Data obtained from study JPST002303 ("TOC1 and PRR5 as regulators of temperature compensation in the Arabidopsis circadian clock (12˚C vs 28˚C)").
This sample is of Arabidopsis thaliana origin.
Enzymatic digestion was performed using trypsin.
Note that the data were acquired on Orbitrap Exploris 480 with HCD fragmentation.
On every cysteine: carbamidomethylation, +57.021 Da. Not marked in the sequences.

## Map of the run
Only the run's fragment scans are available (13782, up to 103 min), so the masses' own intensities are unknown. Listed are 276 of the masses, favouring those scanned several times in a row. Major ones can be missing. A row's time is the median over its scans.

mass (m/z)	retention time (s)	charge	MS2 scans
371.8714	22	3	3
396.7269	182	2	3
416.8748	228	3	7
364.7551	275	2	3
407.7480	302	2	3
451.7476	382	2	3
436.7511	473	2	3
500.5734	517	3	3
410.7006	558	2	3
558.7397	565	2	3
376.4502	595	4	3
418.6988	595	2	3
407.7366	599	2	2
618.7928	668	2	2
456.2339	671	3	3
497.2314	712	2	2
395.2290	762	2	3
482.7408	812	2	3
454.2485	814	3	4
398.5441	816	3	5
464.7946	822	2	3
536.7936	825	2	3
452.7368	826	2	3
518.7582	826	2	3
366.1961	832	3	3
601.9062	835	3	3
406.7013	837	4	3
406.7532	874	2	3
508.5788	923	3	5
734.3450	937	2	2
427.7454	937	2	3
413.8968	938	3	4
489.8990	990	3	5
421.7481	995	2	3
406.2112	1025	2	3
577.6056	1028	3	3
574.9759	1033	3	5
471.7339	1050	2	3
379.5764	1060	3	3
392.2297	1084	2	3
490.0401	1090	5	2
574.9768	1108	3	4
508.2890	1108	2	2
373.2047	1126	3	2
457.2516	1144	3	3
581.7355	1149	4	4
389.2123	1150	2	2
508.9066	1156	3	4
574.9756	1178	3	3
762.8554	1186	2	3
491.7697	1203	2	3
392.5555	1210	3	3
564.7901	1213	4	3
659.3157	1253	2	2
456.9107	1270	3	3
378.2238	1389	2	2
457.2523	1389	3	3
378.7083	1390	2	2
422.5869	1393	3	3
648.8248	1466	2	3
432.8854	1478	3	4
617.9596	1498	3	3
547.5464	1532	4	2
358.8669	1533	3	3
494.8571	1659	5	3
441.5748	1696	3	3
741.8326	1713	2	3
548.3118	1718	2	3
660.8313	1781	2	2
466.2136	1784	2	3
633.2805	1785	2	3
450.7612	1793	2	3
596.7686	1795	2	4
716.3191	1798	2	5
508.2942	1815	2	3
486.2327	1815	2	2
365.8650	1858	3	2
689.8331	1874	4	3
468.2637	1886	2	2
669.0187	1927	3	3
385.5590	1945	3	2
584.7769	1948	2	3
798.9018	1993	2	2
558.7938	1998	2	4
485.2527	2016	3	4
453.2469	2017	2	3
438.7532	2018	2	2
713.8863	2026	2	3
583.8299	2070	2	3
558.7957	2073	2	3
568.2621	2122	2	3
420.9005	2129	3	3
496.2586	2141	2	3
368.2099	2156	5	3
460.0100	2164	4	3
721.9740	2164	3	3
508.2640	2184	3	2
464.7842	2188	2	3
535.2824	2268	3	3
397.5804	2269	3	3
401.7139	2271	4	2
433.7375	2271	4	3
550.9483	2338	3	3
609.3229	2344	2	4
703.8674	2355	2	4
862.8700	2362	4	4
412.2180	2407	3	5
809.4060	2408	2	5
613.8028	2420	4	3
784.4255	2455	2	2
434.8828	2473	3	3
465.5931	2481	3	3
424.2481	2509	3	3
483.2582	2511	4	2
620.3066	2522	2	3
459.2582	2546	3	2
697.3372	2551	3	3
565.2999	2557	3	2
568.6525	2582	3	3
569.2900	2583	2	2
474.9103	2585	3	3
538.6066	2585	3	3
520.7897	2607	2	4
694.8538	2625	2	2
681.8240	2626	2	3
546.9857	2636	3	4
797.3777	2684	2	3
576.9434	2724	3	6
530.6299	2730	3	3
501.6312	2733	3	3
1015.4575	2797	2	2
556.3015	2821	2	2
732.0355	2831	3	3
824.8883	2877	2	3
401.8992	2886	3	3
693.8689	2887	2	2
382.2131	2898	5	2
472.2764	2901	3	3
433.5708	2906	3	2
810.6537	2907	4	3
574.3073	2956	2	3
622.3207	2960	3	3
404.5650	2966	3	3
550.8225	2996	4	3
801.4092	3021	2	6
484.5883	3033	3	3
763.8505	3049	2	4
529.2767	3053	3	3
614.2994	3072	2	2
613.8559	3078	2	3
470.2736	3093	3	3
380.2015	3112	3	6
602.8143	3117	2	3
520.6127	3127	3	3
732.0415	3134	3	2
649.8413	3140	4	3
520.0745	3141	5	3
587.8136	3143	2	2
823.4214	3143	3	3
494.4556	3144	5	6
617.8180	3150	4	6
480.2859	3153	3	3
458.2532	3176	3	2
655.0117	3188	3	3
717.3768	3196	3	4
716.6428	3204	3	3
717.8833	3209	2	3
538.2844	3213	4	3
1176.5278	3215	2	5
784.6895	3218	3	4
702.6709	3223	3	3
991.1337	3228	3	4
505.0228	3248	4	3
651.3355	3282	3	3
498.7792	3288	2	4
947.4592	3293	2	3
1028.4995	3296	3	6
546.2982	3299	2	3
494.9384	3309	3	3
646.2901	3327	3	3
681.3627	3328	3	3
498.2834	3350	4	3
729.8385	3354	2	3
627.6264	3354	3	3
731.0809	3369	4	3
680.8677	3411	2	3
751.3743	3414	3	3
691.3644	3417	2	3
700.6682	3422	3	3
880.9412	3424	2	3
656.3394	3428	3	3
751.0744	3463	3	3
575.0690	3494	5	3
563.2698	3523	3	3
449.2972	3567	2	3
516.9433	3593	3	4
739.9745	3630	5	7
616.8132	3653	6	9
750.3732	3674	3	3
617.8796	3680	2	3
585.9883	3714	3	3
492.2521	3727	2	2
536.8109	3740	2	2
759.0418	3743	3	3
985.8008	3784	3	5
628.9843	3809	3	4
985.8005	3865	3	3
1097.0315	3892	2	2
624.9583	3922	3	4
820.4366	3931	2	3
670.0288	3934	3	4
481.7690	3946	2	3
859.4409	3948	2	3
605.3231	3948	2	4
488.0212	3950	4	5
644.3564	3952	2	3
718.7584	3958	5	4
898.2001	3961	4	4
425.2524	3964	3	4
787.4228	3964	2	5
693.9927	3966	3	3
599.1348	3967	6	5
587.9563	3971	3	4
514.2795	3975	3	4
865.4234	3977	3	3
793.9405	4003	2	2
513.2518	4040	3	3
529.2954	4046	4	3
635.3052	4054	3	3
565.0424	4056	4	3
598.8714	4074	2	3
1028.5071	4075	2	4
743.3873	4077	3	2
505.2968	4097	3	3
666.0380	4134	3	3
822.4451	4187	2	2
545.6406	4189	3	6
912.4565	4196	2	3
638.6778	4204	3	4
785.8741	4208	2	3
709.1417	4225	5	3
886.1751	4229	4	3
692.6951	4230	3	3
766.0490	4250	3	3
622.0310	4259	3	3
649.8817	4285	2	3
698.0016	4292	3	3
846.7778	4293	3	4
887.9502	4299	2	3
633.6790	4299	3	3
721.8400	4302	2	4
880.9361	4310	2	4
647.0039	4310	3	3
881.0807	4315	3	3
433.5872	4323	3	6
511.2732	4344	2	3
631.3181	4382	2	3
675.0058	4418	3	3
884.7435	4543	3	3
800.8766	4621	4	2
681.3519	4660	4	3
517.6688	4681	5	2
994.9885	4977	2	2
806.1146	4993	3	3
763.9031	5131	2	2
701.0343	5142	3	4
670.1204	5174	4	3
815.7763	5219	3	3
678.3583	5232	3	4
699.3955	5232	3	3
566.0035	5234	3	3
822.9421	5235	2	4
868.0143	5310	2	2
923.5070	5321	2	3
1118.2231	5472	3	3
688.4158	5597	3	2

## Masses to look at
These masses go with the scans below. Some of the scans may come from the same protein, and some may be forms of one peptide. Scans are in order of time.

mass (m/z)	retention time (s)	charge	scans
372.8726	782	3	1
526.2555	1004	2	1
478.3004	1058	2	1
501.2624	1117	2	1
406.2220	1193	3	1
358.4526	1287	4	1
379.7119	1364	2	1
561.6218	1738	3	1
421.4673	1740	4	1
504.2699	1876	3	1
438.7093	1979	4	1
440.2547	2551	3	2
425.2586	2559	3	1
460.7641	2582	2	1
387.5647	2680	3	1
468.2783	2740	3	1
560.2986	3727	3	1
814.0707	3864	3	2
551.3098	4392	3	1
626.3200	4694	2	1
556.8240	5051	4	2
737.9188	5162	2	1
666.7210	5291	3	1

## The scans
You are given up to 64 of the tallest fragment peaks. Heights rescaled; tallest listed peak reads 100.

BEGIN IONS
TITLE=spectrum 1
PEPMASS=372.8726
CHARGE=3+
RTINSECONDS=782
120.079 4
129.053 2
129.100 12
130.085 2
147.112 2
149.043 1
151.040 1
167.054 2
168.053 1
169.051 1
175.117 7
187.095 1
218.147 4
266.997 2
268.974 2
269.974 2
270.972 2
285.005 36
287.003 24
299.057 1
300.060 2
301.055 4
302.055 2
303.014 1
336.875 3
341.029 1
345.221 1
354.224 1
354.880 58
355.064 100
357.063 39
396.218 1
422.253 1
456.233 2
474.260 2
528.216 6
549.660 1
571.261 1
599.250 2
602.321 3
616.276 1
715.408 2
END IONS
Assignment: TGDKLQEAVR (0.90)
From: Small ribosomal subunit protein bS20c (AT9943_LOCUS11094, A0A7G2ELT2)
Ion assignments: 175.117 y1; 345.221 y3; 422.253 y7 2+; 474.260 y4; 602.321 y5; 715.408 y6

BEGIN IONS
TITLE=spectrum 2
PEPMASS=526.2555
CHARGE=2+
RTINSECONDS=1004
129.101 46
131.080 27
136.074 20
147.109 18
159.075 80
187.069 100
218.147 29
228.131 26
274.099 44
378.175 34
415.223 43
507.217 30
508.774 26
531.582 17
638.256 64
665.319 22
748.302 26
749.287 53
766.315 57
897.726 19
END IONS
Assignment: TGDIYSPGNK (0.90)
From: 3-isopropylmalate dehydrogenase 1, chloroplastic (IMDH1, Q9FMT1) (or a close relative)
Ion assignments: 129.101 y1-H2O; 131.080 a2; 136.074 imm. Y; 159.075 b2; 274.099 b3; 415.223 y4; 665.319 y6

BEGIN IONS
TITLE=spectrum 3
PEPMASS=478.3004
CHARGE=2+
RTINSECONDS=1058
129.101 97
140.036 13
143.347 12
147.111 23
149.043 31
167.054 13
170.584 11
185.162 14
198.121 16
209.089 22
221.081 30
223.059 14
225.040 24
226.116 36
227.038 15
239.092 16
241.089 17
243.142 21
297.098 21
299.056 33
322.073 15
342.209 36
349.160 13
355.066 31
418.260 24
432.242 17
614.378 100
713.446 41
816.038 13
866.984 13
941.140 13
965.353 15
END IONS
Assignment: NKVPVTGLK (0.99)
From: Glutamate--cysteine ligase, chloroplastic (GSH1, P46309)
Ion assignments: 129.101 y1-H2O; 147.111 y1; 226.116 b2-NH3; 243.142 b2; 342.209 b3; 418.260 y4; 614.378 y6; 713.446 y7

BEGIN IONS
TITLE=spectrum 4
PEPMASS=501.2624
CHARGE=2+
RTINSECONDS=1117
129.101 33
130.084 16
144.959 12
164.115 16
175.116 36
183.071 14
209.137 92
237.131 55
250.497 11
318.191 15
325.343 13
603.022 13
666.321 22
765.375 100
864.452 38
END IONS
Assignment: HVVASAFDR (0.90)
From: Small ribosomal subunit protein bS20c (AT9943_LOCUS11094, A0A7G2ELT2)
Ion assignments: 175.116 y1; 209.137 a2; 237.131 b2; 318.191 b3-H2O; 666.321 y6; 765.375 y7; 864.452 y8

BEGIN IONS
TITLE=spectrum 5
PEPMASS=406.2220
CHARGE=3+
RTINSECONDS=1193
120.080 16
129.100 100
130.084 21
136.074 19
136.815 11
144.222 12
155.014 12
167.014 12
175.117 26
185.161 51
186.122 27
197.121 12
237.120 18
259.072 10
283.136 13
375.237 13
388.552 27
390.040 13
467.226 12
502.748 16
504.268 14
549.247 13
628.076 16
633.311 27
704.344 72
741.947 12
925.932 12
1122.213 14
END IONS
Assignment: IVDGKAEESLR (0.99)
From: Small ribosomal subunit protein bS20c (AT9943_LOCUS11094, A0A7G2ELT2)
Ion assignments: 175.117 y1; 185.161 a2; 375.237 y3; 502.748 y9 2+; 504.268 y4; 633.311 y5; 704.344 y6

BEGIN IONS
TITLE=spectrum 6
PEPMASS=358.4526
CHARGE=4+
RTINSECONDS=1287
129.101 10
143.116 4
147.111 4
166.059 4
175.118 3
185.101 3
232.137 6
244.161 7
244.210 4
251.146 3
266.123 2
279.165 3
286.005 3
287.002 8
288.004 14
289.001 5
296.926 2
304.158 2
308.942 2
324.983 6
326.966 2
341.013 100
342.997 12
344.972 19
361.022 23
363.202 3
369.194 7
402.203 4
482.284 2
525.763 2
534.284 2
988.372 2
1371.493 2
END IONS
Assignment: LIHQVDDKIHGR (0.90)
From: DNA-directed RNA polymerase subunit beta (rpoB, P50546)
Ion assignments: 175.118 y1; 185.101 y3 2+; 232.137 y2; 363.202 y6 2+; 369.194 y3; 402.203 y10 3+; 482.284 y4; 525.763 y9-NH3 2+; 534.284 y9 2+

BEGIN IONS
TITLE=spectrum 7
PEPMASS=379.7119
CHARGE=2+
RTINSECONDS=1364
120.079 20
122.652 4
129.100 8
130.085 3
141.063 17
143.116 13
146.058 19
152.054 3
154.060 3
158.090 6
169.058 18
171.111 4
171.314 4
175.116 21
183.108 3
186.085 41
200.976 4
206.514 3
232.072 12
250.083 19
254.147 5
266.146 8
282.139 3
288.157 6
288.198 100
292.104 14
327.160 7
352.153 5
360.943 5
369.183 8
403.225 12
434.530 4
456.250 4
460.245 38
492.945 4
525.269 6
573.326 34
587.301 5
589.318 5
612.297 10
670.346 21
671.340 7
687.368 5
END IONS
Assignment: ANLGDLR (0.99)
From: Protochlorophyllide reductase B, chloroplastic (PORB, P21218) (or a close relative)
Ion assignments: 143.116 int LG-CO; 158.090 a2; 169.058 b2-NH3; 171.111 int LG; 175.116 y1; 186.085 b2; 282.139 b3-NH3; 288.198 y2; 403.225 y3; 460.245 y4; 573.326 y5; 670.346 y6-NH3; 687.368 y6

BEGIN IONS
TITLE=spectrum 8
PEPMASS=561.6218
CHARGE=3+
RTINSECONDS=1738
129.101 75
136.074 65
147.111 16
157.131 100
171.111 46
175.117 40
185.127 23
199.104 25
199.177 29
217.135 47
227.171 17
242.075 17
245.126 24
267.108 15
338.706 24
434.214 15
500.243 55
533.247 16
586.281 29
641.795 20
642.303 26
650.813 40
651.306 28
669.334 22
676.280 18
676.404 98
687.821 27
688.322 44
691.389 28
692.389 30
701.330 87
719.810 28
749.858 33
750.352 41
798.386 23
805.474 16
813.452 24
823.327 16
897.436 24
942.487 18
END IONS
Assignment: ALPTENDEHPKIYR (0.90)
From: Large ribosomal subunit protein eL20x (RPL18AC, Q9LUD4)
Ion assignments: 136.074 imm. Y; 157.131 a2; 175.117 y1; 185.127 b2; 338.706 y5 2+; 500.243 y12 3+; 586.281 y9 2+; 641.795 y10-H2O 2+; 642.303 y10-NH3 2+; 650.813 y10 2+; 676.404 y5; 701.330 y11 2+; 749.858 y12 2+; 813.452 y6; 942.487 y7

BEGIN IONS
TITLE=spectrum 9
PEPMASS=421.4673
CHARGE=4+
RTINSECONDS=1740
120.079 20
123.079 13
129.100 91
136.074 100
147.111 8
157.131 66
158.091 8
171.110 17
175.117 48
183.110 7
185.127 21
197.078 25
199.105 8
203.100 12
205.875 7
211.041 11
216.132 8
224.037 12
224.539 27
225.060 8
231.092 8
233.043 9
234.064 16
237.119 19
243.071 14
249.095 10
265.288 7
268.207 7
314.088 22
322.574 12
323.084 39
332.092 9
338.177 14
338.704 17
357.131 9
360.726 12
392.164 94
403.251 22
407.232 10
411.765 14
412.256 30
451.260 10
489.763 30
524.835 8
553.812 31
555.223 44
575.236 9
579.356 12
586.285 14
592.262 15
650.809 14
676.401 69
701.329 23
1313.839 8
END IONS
Same neutral mass as scan 8, at another charge and at about the same time. The peaks in common include that scan's b2, y1, y5, y5 2+, y9 2+, y10 2+ and y11 2+.
Assignment: ALPTENDEHPKIYR (0.99)
From: Large ribosomal subunit protein eL20x (RPL18AC, Q9LUD4)
Ion assignments: 136.074 imm. Y; 157.131 a2; 158.091 y1-NH3; 175.117 y1; 185.127 b2; 338.177 y2; 338.704 y5 2+; 407.232 y6 2+; 451.260 y3; 579.356 y4; 586.285 y9 2+; 650.809 y10 2+; 676.401 y5; 701.329 y11 2+

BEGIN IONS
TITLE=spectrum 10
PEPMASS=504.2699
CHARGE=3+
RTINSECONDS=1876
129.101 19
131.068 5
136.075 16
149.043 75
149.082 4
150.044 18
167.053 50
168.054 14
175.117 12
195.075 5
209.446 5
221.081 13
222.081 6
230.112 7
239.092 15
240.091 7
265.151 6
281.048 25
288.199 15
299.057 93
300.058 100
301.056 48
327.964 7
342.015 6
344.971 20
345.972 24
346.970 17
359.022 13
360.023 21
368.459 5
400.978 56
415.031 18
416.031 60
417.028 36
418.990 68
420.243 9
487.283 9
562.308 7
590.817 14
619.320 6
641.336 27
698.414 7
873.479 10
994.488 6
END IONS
Assignment: TQTGPGDRPLAEIR (0.90)
From: Peptidyl-prolyl cis-trans isomerase CYP18-1 (CYP18-1, Q9LPC7)
Ion assignments: 175.117 y1; 230.112 b2; 288.199 y2; 562.308 y10 2+; 590.817 y11 2+; 641.336 y12 2+; 698.414 y6

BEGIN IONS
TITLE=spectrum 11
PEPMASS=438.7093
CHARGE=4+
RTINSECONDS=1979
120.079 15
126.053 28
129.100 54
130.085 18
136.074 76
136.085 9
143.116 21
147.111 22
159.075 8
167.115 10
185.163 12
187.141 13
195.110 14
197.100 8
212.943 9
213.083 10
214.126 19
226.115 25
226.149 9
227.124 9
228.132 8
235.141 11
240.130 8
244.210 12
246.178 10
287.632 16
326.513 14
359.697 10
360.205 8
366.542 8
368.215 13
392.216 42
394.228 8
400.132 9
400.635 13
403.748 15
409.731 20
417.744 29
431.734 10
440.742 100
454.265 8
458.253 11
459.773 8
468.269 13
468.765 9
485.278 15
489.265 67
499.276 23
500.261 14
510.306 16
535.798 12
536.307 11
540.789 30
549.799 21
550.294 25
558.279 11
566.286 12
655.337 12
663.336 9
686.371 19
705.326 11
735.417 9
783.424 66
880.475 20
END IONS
Assignment: KKEEFQDEEMPDVK (0.90)
From: Probable ATP synthase 24 kDa subunit, mitochondrial (At2g21870, Q9SJ12)
Ion assignments: 120.079 imm. F; 129.100 b2 2+; 130.085 y1-NH3; 147.111 y1; 246.178 y2; 458.253 y4

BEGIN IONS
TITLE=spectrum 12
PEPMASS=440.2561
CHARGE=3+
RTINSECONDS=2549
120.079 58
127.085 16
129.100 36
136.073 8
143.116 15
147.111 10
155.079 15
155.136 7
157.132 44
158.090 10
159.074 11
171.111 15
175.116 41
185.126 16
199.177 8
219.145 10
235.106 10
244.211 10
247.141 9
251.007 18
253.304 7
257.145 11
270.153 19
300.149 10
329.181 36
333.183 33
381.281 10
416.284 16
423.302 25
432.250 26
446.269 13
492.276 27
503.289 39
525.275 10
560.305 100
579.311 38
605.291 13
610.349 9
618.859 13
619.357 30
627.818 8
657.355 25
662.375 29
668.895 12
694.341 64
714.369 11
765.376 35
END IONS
Assignment: KLSYLGPGGLTGR (0.99)
From: DNA-directed RNA polymerase subunit beta (rpoB, P50546)
Ion assignments: 136.073 imm. Y; 158.090 y1-NH3; 175.116 y1; 329.181 y7 2+; 333.183 y3; 446.269 y4; 492.276 b4; 503.289 y5; 560.305 y6; 657.355 y7; 662.375 b6; 714.369 y8
Likely interfering peptide: LADFGLSR, 2+, precursor 439.74. Ions: 185.126 b2; 300.149 b3; 432.250 y4; 579.311 y5; 694.341 y6; 765.376 y7

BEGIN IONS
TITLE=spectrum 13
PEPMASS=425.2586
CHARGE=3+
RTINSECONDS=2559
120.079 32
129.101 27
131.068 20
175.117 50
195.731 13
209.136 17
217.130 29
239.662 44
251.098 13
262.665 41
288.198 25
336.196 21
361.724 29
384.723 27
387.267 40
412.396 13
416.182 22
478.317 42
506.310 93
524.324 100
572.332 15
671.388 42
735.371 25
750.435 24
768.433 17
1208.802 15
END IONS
Assignment: IRVHPFHVLR (0.99)
From: Large ribosomal subunit protein uL16z (RPL10A, Q93VT9) (or a close relative)
Ion assignments: 120.079 imm. F; 175.117 y1; 262.665 y4 2+; 288.198 y2; 336.196 y5 2+; 384.723 y6 2+; 387.267 y3; 478.317 a4; 506.310 b4; 524.324 y4; 671.388 y5; 750.435 b6; 768.433 y6

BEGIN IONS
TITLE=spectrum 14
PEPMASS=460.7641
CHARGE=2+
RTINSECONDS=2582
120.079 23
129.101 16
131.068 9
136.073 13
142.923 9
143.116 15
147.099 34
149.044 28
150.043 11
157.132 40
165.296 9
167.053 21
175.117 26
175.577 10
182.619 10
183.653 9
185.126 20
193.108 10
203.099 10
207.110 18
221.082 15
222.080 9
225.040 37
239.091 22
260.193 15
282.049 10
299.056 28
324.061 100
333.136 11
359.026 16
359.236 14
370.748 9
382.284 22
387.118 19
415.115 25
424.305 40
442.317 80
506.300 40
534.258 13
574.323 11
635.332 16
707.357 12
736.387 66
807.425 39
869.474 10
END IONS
Assignment: LATEFLAR (0.99)
From: Putative rRNA methyltransferase (AT9943_LOCUS16665, A0A7G2F2G4)
Ion assignments: 120.079 imm. F; 157.132 a2; 175.117 y1; 185.126 b2; 359.236 y3; 506.300 y4; 736.387 y6; 807.425 y7

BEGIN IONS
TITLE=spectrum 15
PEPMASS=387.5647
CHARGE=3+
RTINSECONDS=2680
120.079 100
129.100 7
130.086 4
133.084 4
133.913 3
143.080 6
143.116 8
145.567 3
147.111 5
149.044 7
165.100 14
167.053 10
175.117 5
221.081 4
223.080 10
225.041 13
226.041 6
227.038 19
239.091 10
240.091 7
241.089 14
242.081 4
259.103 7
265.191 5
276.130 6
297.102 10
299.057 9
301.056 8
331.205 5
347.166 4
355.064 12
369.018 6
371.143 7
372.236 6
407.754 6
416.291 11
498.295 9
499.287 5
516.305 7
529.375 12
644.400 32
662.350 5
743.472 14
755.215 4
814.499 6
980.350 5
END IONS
Assignment: FQAAVDILRK (0.99)
From: Probable ATP synthase 24 kDa subunit, mitochondrial (At2g21870, Q9SJ12)
Ion assignments: 120.079 imm. F; 129.100 y1-H2O; 130.086 y1-NH3; 143.080 int AA; 147.111 y1; 259.103 b2-NH3; 265.191 y4 2+; 276.130 b2; 347.166 b3; 372.236 y6 2+; 407.754 y7 2+; 416.291 y3; 498.295 y9-H2O 2+; 529.375 y4; 644.400 y5; 743.472 y6; 814.499 y7

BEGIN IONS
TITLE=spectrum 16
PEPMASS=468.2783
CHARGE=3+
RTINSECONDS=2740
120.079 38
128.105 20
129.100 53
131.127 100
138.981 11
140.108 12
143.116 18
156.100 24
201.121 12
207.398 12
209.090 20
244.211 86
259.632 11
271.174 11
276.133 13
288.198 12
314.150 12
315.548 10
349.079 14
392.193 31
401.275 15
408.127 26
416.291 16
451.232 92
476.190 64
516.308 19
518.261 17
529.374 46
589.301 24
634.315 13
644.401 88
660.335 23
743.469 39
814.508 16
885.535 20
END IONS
Against scan 15, the neutral mass is about 242.14 Da heavier. Shared peaks include that scan's y3, y4, y5, y6 and y7. Shifted by that mass: scan 15's b2 to 518.261 (b4 here), b3 to 589.301 (b5 here).
Assignment: NKFQAAVDILRK (0.99)
From: Probable ATP synthase 24 kDa subunit, mitochondrial (At2g21870, Q9SJ12)
Ion assignments: 120.079 imm. F; 129.100 y1-H2O; 259.632 b4 2+; 416.291 y3; 518.261 b4; 529.374 y4; 589.301 b5; 644.401 y5; 660.335 b6; 743.469 y6; 814.508 y7; 885.535 y8

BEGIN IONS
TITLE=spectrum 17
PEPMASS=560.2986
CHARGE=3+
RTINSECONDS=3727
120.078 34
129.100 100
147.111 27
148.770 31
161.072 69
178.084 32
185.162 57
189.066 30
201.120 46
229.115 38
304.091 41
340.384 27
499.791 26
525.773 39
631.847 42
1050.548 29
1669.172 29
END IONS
Assignment: GMDLLVAEFEKGNKK (0.90)
From: Probable ATP synthase 24 kDa subunit, mitochondrial (At2g21870, Q9SJ12)
Ion assignments: 120.078 imm. F; 129.100 y1-H2O; 147.111 y1; 161.072 a2; 189.066 b2; 201.120 int DL-CO; 229.115 int DL; 304.091 b3; 525.773 y9 2+; 631.847 y11 2+; 1050.548 y9

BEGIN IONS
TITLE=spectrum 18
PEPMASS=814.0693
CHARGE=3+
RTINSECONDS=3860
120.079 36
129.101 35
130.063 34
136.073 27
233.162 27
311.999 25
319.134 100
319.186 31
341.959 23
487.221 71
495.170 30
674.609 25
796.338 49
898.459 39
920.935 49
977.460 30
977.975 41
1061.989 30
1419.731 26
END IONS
Assignment: FLSCHGPLANRQPGSAFLPAHY (0.60)
From: Large ribosomal subunit protein uL16z (RPL10A, Q93VT9), if the peptide is right
Ion assignments: 120.079 imm. F; 136.073 imm. Y; 233.162 a2; 319.134 y2; 487.221 y4; 898.459 y17 2+; 920.935 b17 2+

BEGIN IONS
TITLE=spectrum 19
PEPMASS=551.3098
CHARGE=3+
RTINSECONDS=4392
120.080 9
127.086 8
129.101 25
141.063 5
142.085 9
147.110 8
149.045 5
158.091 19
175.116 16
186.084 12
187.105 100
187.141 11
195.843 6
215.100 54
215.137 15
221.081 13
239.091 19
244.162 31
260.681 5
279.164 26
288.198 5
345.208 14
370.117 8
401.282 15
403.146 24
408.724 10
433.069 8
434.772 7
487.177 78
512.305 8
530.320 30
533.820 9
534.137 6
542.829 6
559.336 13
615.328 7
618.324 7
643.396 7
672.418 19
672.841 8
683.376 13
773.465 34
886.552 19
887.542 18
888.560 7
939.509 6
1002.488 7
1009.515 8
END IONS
Assignment: NALRIDPDNLEILR (0.90)
From: N-terminal acetyltransferase A complex auxiliary subunit NAA15 (NAA15, Q8VZM1)
Ion assignments: 158.091 a2; 175.116 y1; 186.084 b2; 288.198 y2; 401.282 y3; 512.305 y4-H2O; 530.320 y4; 643.396 y5; 683.376 b6

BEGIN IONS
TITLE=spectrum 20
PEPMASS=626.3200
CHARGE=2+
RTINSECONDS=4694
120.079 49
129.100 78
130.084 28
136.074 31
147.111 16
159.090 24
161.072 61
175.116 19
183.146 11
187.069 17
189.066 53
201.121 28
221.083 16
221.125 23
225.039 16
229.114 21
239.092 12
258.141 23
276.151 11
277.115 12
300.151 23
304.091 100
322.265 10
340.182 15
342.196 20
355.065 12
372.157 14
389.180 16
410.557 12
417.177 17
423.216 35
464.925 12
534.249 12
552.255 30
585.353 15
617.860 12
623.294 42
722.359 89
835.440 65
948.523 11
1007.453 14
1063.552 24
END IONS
Relative to scan 17, the neutral mass is about 427.25 Da lighter. Shared peaks include scan 17's b2, b3 and y1. Moved by the same mass: scan 17's y9 to 623.294 (y5 here).
Assignment: GMDLLVAEFEK (0.99)
From: Probable ATP synthase 24 kDa subunit, mitochondrial (At2g21870, Q9SJ12)
Ion assignments: 120.079 imm. F; 129.100 y1-H2O; 130.084 y1-NH3; 147.111 y1; 161.072 a2; 189.066 b2; 201.121 int DL-CO; 229.114 int DL; 258.141 y2-H2O; 276.151 y2; 277.115 int EF; 300.151 int VAE; 304.091 b3; 342.196 int DLL; 389.180 a4; 417.177 b4; 423.216 y3; 534.249 y4-H2O; 552.255 y4; 623.294 y5; 722.359 y6; 835.440 y7; 948.523 y8; 1063.552 y9

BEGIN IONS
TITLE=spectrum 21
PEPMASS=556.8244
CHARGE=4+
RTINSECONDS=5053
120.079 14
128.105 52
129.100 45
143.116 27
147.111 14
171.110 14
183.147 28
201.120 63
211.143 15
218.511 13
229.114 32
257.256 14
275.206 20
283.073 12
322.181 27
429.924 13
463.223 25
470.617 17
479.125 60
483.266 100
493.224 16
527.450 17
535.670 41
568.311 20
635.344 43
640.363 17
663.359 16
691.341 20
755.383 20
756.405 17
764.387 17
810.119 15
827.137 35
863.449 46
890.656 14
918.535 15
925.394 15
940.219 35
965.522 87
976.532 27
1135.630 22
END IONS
Assignment: VEIAHIAELIGLPLDHVEKK (0.90)
From: 26S proteasome non-ATPase regulatory subunit 11 homolog (RPN6, Q9LP45)
Ion assignments: 129.100 y1-H2O; 147.111 y1; 201.120 a2; 229.114 b2; 275.206 y2; 322.181 int IAH; 463.223 int PLDH; 483.266 y8 2+; 640.363 y5; 863.449 b8; 965.522 y8; 976.532 b9; 1135.630 y10

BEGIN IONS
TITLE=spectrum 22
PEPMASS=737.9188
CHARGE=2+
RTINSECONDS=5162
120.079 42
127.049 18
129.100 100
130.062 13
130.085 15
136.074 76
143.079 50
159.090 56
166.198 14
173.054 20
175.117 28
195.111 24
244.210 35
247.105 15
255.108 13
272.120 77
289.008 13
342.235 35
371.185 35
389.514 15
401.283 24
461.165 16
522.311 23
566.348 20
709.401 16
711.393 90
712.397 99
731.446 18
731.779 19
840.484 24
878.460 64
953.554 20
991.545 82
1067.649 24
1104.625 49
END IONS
Assignment: AAEVILSQFDLLR (0.99)
From: Exocyst complex component EXO70A1 (EXO70A1, Q9LZD3)
Ion assignments: 120.079 imm. F; 143.079 b2; 175.117 y1; 272.120 b3; 371.185 b4; 401.283 y3; 878.460 y7; 991.545 y8; 1104.625 y9

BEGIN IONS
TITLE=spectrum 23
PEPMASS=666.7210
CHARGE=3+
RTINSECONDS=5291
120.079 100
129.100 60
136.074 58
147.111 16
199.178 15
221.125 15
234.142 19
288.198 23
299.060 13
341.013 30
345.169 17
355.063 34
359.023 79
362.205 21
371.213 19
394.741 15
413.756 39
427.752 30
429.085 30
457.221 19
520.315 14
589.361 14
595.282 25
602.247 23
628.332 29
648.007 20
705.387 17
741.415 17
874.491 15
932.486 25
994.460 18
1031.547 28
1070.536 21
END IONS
Assignment: RLDDKLLLVDIDLLESK (0.99)
From: 26S proteasome non-ATPase regulatory subunit 11 homolog (RPN6, Q9LP45)
Ion assignments: 129.100 y1-H2O; 147.111 y1; 234.142 y2; 345.169 y3-H2O; 362.205 b6-H2O 2+; 371.213 b6 2+; 427.752 b7 2+; 457.221 int DIDL; 628.332 b5; 741.415 b6; 874.491 b15-NH3 2+; 932.486 y8; 1031.547 y9

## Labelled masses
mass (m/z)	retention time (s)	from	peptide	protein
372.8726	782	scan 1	TGDKLQEAVR	Small ribosomal subunit protein bS20c (A0A7G2ELT2)
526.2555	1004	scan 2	TGDIYSPGNK	IMDH1 (or a close relative)
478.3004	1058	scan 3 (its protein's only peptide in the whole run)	NKVPVTGLK	GSH1 (rests on one peptide)
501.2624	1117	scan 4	HVVASAFDR	Small ribosomal subunit protein bS20c (A0A7G2ELT2)
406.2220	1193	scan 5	IVDGKAEESLR	Small ribosomal subunit protein bS20c (A0A7G2ELT2)
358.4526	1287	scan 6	LIHQVDDKIHGR	rpoB
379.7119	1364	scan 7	ANLGDLR	PORB (or a close relative)
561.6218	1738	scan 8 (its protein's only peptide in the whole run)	ALPTENDEHPKIYR	RPL18AC (rests on one peptide)
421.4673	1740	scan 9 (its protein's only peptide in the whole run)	ALPTENDEHPKIYR	RPL18AC (rests on one peptide)
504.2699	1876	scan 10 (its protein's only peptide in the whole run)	TQTGPGDRPLAEIR	CYP18-1 (rests on one peptide)
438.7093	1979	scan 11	KKEEFQDEEMPDVK	At2g21870
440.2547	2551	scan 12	KLSYLGPGGLTGR	rpoB
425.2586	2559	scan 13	IRVHPFHVLR	RPL10A (or a close relative)
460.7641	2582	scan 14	LATEFLAR	Putative rRNA methyltransferase (A0A7G2F2G4)
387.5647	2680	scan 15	FQAAVDILRK	At2g21870
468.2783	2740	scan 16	NKFQAAVDILRK	At2g21870
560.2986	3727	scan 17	GMDLLVAEFEKGNKK	At2g21870
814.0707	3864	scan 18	FLSCHGPLANRQPGSAFLPAHY (uncertain)	RPL10A, if the peptide is right
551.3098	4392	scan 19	NALRIDPDNLEILR	NAA15
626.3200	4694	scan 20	GMDLLVAEFEK	At2g21870
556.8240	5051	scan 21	VEIAHIAELIGLPLDHVEKK	RPN6
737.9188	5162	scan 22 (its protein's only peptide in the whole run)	AAEVILSQFDLLR	EXO70A1 (rests on one peptide)
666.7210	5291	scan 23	RLDDKLLLVDIDLLESK	RPN6

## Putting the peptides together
- Scans 1, 4 and 5: 3 peptides of Small ribosomal subunit protein bS20c (AT9943_LOCUS11094, A0A7G2ELT2). These scans cover residues 664-672, 699-709 and 809-818 of its 1037 residues.
- Scans 6 and 12: 2 peptides of DNA-directed RNA polymerase subunit beta (rpoB, P50546). These scans cover residues 392-404 and 952-963 of its 1072 residues.
- Scans 11, 15, 16, 17 and 20: 5 peptides of Probable ATP synthase 24 kDa subunit, mitochondrial (At2g21870, Q9SJ12). These scans cover residues 56-67, 165-179 and 219-232 of its 240 residues.
- Scans 21 and 23: 2 peptides of 26S proteasome non-ATPase regulatory subunit 11 homolog (RPN6, Q9LP45). These scans cover residues 156-172 and 341-360 of its 419 residues.